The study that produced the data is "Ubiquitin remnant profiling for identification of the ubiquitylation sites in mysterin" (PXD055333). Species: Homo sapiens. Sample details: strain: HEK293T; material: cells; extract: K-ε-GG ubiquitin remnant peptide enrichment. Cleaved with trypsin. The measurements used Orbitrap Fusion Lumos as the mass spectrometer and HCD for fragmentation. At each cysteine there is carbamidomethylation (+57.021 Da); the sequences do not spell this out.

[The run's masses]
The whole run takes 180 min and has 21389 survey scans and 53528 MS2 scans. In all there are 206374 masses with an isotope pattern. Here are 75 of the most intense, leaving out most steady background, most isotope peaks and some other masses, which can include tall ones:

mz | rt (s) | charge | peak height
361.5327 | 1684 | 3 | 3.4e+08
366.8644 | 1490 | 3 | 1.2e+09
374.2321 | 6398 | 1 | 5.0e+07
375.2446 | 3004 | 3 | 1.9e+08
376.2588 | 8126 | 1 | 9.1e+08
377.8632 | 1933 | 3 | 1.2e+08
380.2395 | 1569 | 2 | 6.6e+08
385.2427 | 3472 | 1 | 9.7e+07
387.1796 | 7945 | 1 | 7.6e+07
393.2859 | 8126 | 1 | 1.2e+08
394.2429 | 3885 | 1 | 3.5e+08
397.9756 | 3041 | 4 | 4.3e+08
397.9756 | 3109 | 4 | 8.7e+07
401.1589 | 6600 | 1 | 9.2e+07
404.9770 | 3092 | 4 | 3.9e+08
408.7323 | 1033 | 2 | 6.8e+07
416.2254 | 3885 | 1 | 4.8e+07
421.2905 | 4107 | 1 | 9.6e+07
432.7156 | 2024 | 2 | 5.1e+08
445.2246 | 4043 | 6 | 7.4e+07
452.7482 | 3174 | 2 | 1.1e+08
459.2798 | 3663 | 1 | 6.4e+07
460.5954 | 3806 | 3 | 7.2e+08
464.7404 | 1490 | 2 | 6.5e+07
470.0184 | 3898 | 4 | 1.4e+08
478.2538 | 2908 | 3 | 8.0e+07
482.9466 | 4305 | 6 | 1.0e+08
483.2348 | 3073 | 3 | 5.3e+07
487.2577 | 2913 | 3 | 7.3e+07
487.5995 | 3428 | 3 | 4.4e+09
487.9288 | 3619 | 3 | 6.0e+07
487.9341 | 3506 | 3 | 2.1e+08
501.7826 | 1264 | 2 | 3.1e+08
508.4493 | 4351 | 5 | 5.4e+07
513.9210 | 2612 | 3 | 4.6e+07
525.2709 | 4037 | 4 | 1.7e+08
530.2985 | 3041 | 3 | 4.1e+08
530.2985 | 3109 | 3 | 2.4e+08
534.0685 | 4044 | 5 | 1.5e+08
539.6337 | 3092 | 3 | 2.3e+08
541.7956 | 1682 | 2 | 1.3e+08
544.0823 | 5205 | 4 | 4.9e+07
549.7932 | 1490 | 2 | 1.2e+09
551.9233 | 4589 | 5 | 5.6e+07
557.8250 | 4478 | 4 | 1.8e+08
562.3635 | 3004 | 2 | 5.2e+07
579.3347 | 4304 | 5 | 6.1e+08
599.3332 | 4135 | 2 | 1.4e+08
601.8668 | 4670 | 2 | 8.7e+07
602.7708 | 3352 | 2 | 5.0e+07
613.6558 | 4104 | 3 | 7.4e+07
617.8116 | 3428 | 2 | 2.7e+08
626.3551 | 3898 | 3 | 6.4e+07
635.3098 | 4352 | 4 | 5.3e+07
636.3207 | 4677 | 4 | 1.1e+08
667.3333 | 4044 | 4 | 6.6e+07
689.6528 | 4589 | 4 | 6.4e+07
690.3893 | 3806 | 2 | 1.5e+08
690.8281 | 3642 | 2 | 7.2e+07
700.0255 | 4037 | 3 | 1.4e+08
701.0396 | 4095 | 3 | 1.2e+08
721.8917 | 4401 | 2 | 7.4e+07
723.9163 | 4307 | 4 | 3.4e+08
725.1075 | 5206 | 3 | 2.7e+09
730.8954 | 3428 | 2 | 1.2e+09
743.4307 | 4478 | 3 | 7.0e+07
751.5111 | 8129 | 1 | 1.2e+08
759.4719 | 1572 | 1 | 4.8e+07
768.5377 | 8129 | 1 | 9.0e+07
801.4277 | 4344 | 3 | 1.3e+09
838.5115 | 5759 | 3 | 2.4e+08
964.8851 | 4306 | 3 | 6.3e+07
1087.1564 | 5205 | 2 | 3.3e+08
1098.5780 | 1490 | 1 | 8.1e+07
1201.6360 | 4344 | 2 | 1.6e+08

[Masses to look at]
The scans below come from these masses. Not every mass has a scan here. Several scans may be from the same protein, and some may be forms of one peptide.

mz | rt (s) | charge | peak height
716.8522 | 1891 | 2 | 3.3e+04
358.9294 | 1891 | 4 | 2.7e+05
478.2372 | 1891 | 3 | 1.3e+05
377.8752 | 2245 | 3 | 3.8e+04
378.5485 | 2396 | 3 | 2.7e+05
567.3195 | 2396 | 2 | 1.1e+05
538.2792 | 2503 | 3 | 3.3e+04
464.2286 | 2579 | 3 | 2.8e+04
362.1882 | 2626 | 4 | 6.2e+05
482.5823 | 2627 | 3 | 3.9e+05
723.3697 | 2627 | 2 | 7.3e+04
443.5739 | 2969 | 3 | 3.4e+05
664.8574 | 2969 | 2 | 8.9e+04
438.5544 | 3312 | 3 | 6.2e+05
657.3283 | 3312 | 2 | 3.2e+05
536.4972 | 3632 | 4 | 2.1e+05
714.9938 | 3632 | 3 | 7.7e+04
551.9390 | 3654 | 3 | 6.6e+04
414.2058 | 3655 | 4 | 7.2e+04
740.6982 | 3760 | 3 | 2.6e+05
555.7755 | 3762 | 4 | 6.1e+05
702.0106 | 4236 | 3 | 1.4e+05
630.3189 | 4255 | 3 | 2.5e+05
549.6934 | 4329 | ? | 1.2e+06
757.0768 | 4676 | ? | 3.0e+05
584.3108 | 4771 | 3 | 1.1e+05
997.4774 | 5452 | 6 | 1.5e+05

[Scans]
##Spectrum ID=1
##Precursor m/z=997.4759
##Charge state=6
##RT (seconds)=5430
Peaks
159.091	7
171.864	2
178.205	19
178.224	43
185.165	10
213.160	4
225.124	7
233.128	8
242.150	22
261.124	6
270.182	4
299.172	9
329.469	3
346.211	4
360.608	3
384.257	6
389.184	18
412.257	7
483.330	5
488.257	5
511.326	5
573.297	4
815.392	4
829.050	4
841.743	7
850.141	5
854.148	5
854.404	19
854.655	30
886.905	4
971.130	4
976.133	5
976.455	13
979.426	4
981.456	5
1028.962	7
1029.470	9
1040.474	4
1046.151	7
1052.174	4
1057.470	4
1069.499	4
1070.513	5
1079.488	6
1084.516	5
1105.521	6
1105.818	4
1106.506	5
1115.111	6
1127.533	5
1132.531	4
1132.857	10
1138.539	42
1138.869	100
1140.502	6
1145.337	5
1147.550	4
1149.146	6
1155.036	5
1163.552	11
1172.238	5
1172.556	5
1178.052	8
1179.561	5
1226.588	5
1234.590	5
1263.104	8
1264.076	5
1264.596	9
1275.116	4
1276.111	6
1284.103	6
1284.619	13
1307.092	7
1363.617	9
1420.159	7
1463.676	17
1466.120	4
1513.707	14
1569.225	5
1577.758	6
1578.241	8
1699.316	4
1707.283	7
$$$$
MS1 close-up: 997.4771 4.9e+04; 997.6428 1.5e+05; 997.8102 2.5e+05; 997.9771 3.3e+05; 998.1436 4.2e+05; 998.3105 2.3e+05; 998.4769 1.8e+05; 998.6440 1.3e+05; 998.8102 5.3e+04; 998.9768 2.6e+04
Fragment matches: no ion series assigned
Rank 1: no peptide assigned

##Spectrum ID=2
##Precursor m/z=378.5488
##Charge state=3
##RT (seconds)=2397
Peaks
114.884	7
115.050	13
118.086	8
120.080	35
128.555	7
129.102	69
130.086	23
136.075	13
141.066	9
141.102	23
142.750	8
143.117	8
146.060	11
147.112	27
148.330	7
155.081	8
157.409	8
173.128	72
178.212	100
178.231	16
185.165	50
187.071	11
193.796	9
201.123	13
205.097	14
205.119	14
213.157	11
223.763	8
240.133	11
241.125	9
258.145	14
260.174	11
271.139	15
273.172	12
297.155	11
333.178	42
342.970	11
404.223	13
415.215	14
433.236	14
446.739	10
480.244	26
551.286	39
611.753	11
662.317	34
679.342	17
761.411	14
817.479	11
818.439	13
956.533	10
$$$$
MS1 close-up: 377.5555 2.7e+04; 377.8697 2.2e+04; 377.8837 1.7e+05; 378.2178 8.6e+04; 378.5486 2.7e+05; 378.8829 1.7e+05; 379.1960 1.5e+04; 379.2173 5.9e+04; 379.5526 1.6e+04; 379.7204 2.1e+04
Fragment matches:
- 147.112: y1
- 333.178: y3
- 480.244: y4
- 551.286: y5
- 679.342: y6
- 213.157: b2
- 129.102: y1-H2O
- 130.086: y1-NH3
- 258.145: y2-H2O
- 662.317: y6-NH3
- 185.165: a2
- 120.080: Imm-F
Rank 1: VLK[+114.0429]QAFGEK (very strong, 99%)
Source protein: Syntenin-1 (SDCBP, O00560)

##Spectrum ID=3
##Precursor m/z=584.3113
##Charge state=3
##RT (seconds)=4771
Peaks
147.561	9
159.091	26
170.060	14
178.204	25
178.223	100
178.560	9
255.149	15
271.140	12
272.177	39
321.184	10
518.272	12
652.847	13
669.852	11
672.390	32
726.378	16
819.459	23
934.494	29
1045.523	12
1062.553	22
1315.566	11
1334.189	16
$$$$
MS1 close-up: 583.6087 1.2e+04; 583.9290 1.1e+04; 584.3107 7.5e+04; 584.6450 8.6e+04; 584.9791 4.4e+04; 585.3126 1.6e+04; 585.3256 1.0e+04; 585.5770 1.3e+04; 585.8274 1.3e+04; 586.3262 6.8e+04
Fragment matches:
- 672.390: y6
- 819.459: y7
- 934.494: y8
- 1062.553: y9
- 652.847: y10²⁺
- 726.378: y11²⁺
- 1045.523: y9-NH3
- 272.177: a2
- 518.272: FK[+114.0429]Q internal
- 159.091: Imm-W
Rank 1: WIFK[+114.0429]QDFSPEVLK (very strong, 99%)
Source protein: Rab3 GTPase-activating protein non-catalytic subunit (RAB3GAP2, Q9H2M9)

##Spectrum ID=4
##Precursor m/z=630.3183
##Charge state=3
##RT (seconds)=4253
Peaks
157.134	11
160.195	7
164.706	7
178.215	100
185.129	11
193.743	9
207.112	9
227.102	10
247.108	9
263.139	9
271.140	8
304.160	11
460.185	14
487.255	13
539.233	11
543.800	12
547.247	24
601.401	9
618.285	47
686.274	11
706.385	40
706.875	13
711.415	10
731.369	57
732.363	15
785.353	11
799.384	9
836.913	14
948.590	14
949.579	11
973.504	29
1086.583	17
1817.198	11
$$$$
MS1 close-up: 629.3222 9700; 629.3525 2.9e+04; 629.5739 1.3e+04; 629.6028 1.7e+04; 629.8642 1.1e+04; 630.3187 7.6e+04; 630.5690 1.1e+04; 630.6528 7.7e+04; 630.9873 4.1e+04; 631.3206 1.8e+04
Fragment matches:
- 304.160: y2
- 547.247: y4
- 618.285: y5
- 731.369: y6
- 973.504: y7
- 487.255: y7²⁺
- 1086.583: y8
- 543.800: y8²⁺
- 706.385: y11²⁺
- 460.185: b4-H2O
- 686.274: b6-H2O
- 785.353: b7-H2O
- 157.134: LA-CO internal
- 185.129: LA internal
- 227.102: PE internal
Rank 1: QDFSPEVLK[+114.0429]LANEER (very strong, 99%)
Source protein: Rab3 GTPase-activating protein non-catalytic subunit (RAB3GAP2, Q9H2M9)

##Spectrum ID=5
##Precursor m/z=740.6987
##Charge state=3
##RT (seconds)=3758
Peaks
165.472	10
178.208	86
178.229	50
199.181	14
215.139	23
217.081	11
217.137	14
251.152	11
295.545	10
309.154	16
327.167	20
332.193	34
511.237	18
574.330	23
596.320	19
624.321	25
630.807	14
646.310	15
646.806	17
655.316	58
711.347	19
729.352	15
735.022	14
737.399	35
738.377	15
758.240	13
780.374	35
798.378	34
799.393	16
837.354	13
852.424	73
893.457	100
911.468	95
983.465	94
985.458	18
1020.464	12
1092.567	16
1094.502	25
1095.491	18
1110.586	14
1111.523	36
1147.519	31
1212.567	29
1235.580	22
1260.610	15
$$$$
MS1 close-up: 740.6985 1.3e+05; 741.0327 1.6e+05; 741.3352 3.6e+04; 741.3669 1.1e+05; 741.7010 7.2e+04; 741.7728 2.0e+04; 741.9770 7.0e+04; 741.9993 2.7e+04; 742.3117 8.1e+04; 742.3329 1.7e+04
Fragment matches:
- 332.193: y3
- 574.330: y4
- 737.399: y5
- 852.424: y6
- 983.465: y7
- 1111.523: y8
- 1212.567: y9
- 655.316: y10²⁺
- 511.237: b4
- 624.321: b5
- 711.347: b6
- 798.378: b7
- 911.468: b8
- 1094.502: y8-NH3
- 646.310: y10-H2O²⁺
- 646.806: y10-NH3²⁺
- 780.374: b7-H2O
- 893.457: b8-H2O
- 217.137: a2
- 596.320: a5
- 735.022: prec-NH3³⁺
- 251.152: HL internal
- 309.154: PTQ-H2O internal
- 327.167: PTQ internal
Rank 1: MLEHLSSLPTQMDYK[+114.0429]GQK (very strong, 99%)
Source protein: Signal peptidase complex subunit 1 (SPCS1, Q9Y6A9)

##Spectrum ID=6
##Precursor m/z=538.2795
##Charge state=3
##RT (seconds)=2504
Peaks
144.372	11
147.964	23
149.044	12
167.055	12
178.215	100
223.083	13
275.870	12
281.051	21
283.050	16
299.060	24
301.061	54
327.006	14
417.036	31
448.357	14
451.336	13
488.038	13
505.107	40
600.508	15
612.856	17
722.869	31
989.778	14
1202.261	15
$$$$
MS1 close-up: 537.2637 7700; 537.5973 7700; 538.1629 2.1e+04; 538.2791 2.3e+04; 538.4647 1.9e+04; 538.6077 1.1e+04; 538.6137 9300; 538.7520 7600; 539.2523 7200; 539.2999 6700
Fragment matches: no ion series assigned
Rank 1: unknown

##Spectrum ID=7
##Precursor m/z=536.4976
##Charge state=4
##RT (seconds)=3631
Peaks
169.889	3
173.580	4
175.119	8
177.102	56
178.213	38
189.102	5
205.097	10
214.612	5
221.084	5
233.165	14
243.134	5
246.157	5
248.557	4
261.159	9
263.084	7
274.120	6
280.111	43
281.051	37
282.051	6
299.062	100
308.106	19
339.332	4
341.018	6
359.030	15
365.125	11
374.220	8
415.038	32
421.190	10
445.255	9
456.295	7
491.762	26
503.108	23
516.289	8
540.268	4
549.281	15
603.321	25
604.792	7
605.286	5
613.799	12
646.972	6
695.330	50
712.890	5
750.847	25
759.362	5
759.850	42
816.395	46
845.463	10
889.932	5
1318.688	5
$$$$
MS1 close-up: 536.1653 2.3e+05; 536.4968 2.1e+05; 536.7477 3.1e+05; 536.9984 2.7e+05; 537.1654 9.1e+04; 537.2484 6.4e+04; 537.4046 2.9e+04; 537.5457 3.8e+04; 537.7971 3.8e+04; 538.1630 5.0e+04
Fragment matches:
- 175.119: y1
- 246.157: y2
- 374.220: y3
- 445.255: y4
- 516.289: y5
- 603.321: y6
- 845.463: y7
- 491.762: y8²⁺
- 549.281: y9²⁺
- 613.799: y10²⁺
- 695.330: y11²⁺
- 759.850: y12²⁺
- 816.395: y13²⁺
- 889.932: y14²⁺
- 646.972: y15³⁺
- 205.097: b2
- 365.125: b3
- 540.268: y9-H2O²⁺
- 604.792: y10-H2O²⁺
- 605.286: y10-NH3²⁺
- 750.847: y12-H2O²⁺
- 177.102: a2
- 233.165: FL-CO internal
- 243.134: LE internal
- 261.159: FL internal
- 280.111: FC-CO internal
- 308.106: FC internal
- 421.190: CFL internal
Rank 1: GFCFLEYEDHK[+114.0429]SAAQAR (very strong, 99%)
Source protein: Heterogeneous nuclear ribonucleoprotein R (HNRNPR, O43390)

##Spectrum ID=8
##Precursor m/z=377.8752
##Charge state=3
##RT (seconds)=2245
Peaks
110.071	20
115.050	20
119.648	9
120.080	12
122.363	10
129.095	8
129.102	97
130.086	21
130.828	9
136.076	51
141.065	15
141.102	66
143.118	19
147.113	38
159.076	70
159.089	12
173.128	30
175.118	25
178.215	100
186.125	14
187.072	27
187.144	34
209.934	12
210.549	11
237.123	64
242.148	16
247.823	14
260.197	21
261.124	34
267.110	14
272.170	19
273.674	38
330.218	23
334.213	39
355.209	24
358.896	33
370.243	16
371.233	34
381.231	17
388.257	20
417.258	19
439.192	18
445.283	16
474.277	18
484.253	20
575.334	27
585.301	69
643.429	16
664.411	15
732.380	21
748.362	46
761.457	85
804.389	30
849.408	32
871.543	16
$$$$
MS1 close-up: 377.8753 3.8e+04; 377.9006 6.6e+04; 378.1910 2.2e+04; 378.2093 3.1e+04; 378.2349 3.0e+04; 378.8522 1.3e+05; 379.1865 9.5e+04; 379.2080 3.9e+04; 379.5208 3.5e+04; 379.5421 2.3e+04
Fragment matches: no ion series assigned
Rank 1: no confident match

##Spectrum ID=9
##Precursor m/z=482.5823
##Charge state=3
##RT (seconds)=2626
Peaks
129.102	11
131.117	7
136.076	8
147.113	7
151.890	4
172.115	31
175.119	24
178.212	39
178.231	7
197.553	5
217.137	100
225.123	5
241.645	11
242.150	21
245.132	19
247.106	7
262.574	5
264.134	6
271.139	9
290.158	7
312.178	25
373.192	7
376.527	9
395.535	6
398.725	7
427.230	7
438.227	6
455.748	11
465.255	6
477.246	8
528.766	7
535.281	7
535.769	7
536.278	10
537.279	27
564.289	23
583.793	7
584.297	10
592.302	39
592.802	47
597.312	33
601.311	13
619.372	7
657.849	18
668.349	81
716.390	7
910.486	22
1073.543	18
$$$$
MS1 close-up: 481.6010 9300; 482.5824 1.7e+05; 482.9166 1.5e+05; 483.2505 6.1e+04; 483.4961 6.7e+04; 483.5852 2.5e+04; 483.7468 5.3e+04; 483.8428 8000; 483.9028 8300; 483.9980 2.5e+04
Fragment matches:
- 175.119: y1
- 312.178: y2
- 241.645: y4²⁺
- 597.312: y5
- 668.349: y6
- 910.486: y7
- 455.748: y7²⁺
- 1073.543: y8
- 537.279: y8²⁺
- 601.311: y9²⁺
- 657.849: y10²⁺
- 245.132: b2
- 373.192: b3
- 465.255: y4-NH3
- 528.766: y8-NH3²⁺
- 592.302: y9-H2O²⁺
- 217.137: a2
- 242.150: LQ internal
- 477.246: YK[+114.0429]A internal
- 136.076: Imm-Y
- 592.802: y9-H2O²⁺+i
Rank 1: MLQYK[+114.0429]ADGIHR (very strong, 99%)
Source protein: Intermembrane lipid transfer protein VPS13A (VPS13A, Q96RL7)

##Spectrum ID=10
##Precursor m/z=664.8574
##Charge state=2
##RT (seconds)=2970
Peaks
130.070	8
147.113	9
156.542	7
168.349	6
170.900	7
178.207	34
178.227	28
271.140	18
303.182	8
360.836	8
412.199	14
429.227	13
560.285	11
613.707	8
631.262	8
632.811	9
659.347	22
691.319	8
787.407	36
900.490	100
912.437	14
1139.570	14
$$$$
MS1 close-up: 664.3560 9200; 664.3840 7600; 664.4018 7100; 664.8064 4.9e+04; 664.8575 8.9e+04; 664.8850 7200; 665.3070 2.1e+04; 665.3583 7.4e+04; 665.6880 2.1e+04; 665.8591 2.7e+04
Fragment matches:
- 303.182: y2
- 560.285: y4
- 659.347: y5
- 787.407: y6
- 900.490: y7
- 429.227: b2
- 412.199: b2-NH3
Rank 1: WK[+114.0429]LQVQEQR (very strong, 99%)
Source protein: Transmembrane protein 9B (TMEM9B, Q9NQ34) (or a close relative)

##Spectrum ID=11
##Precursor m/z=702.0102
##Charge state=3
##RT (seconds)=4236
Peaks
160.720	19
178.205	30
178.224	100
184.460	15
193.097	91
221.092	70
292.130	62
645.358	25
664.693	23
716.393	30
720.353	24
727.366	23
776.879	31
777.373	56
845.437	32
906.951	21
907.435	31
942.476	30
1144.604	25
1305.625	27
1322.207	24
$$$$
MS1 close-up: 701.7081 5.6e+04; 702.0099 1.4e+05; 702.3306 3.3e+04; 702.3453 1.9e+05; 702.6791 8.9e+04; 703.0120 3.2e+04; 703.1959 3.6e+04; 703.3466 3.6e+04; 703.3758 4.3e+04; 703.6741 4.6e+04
Fragment matches:
- 645.358: y6
- 716.393: y7
- 845.437: y8
- 1144.604: y10
- 776.879: y13²⁺
- 906.951: y15²⁺
- 942.476: y16²⁺
- 221.092: b2
- 292.130: b3
- 193.097: a2
Rank 1: GYAFITFCGK[+114.0429]EAAQEAVK (strong, 90%)
Source protein: Heterogeneous nuclear ribonucleoprotein R (HNRNPR, O43390)

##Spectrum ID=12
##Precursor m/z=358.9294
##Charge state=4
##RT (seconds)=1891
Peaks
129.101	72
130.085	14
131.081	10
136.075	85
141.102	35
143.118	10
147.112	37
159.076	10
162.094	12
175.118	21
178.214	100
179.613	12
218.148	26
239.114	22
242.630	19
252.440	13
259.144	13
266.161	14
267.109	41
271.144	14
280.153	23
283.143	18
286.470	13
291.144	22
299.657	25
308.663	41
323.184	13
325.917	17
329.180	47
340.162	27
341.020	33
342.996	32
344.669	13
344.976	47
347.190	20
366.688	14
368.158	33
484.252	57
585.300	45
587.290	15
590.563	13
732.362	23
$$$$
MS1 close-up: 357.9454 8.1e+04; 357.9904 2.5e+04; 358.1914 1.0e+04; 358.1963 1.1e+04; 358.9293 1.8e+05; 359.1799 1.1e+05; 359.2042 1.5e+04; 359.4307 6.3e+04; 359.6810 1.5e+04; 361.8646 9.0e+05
Fragment matches:
- 147.112: y1
- 218.148: y2
- 347.190: y3
- 484.252: y4
- 242.630: y4²⁺
- 585.300: y5
- 732.362: y6
- 366.688: y6²⁺
- 129.101: y1-H2O
- 130.085: y1-NH3
- 329.180: y3-H2O
- 368.158: THE internal
- 136.075: Imm-Y
Rank 1: HK[+114.0429]GTYFTHEAK (very strong, 99%)
Source protein: Cell adhesion molecule 1 (CADM1, Q9BY67)

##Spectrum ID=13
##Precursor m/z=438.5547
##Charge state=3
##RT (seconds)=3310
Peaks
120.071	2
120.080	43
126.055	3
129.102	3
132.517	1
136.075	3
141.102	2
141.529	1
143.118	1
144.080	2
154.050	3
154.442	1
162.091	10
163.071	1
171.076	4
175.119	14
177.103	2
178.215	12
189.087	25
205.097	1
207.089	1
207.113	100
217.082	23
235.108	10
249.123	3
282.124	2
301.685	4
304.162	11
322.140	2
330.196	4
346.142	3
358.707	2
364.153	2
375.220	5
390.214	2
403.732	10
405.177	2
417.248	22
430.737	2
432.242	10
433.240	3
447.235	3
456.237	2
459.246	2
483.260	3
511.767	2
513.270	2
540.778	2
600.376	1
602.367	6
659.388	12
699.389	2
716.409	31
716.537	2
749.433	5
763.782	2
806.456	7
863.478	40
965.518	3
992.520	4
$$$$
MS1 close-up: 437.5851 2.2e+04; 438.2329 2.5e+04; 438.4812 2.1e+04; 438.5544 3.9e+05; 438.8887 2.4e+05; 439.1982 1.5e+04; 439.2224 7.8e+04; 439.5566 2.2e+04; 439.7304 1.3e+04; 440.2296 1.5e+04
Fragment matches:
- 175.119: y1
- 304.162: y2
- 417.248: y3
- 659.388: y4
- 330.196: y4²⁺
- 716.409: y5
- 358.707: y5²⁺
- 863.478: y6
- 432.242: y6²⁺
- 992.520: y7
- 235.108: b2
- 322.140: b3
- 207.113: a2
- 177.103: FG-CO internal
- 189.087: SE-CO internal
- 205.097: FG internal
- 217.082: SE internal
- 346.142: FSE-H2O internal
- 364.153: FSE internal
- 447.235: FGK[+114.0429] internal
- 120.080: Imm-F
Rank 1: SFSEFGK[+114.0429]LER (very strong, 99%)
Source protein: Heterogeneous nuclear ribonucleoprotein R (HNRNPR, O43390)

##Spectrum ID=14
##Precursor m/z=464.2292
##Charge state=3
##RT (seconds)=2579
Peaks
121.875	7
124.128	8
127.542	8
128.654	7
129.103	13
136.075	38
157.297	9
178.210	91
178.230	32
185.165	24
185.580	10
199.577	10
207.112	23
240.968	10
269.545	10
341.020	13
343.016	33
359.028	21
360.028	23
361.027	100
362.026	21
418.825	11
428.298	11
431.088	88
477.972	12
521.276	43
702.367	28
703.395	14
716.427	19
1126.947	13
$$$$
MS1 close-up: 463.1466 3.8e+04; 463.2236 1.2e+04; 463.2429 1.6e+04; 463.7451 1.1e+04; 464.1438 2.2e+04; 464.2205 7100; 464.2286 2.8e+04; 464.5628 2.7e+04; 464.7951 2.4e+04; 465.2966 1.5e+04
Fragment matches: no ion series assigned
Rank 1: no confident match

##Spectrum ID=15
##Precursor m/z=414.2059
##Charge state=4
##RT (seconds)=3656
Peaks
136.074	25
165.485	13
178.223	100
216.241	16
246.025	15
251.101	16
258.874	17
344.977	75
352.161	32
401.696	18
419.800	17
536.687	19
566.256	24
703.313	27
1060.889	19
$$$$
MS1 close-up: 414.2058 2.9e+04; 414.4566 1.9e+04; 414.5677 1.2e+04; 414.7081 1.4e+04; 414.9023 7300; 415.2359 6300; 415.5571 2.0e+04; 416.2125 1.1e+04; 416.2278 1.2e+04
Fragment matches:
- 566.256: y4
- 703.313: y5
- 352.161: y5²⁺
- 401.696: y6²⁺
- 136.074: Imm-Y
Rank 1: LK[+114.0429]DYAFVHFEDR (strong, 90%)
Source protein: Heterogeneous nuclear ribonucleoprotein R (HNRNPR, O43390)

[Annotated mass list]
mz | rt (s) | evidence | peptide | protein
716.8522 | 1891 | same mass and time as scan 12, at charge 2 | HK[+114.0429]GTYFTHEAK | CADM1
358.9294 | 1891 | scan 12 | HK[+114.0429]GTYFTHEAK | CADM1
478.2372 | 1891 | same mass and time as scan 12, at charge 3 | HK[+114.0429]GTYFTHEAK | CADM1
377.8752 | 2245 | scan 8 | unknown | -
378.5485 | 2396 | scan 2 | VLK[+114.0429]QAFGEK | SDCBP
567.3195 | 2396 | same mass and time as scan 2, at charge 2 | VLK[+114.0429]QAFGEK | SDCBP
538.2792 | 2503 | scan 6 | unknown | -
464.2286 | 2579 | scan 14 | unknown | -
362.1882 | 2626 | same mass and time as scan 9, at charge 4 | MLQYK[+114.0429]ADGIHR | VPS13A
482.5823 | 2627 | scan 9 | MLQYK[+114.0429]ADGIHR | VPS13A
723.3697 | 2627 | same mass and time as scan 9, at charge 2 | MLQYK[+114.0429]ADGIHR | VPS13A
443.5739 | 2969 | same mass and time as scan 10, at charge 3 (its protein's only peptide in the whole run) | WK[+114.0429]LQVQEQR | TMEM9B (or a close relative) (rests on one peptide)
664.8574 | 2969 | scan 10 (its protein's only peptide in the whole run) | WK[+114.0429]LQVQEQR | TMEM9B (or a close relative) (rests on one peptide)
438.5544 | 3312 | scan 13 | SFSEFGK[+114.0429]LER | HNRNPR
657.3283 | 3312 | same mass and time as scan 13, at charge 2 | SFSEFGK[+114.0429]LER | HNRNPR
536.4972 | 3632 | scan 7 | GFCFLEYEDHK[+114.0429]SAAQAR | HNRNPR
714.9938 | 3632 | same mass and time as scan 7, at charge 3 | GFCFLEYEDHK[+114.0429]SAAQAR | HNRNPR
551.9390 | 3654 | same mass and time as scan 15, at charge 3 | LK[+114.0429]DYAFVHFEDR | HNRNPR
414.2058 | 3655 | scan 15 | LK[+114.0429]DYAFVHFEDR | HNRNPR
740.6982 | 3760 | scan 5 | MLEHLSSLPTQMDYK[+114.0429]GQK | SPCS1
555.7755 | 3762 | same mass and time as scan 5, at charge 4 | MLEHLSSLPTQMDYK[+114.0429]GQK | SPCS1
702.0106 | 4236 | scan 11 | GYAFITFCGK[+114.0429]EAAQEAVK | HNRNPR
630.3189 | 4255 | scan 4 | QDFSPEVLK[+114.0429]LANEER | RAB3GAP2
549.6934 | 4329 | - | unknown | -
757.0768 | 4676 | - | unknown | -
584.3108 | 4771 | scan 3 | WIFK[+114.0429]QDFSPEVLK | RAB3GAP2
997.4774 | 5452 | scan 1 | unknown | -

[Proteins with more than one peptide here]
- Scans 3 and 4: 2 peptides of Rab3 GTPase-activating protein non-catalytic subunit (RAB3GAP2, Q9H2M9). These scans cover residues 945-963 of its 1393 residues.
- Scans 7, 11, 13 and 15: 4 peptides of Heterogeneous nuclear ribonucleoprotein R (HNRNPR, O43390). These scans cover residues 207-224, 290-306, 360-369 and 373-384 of its 633 residues.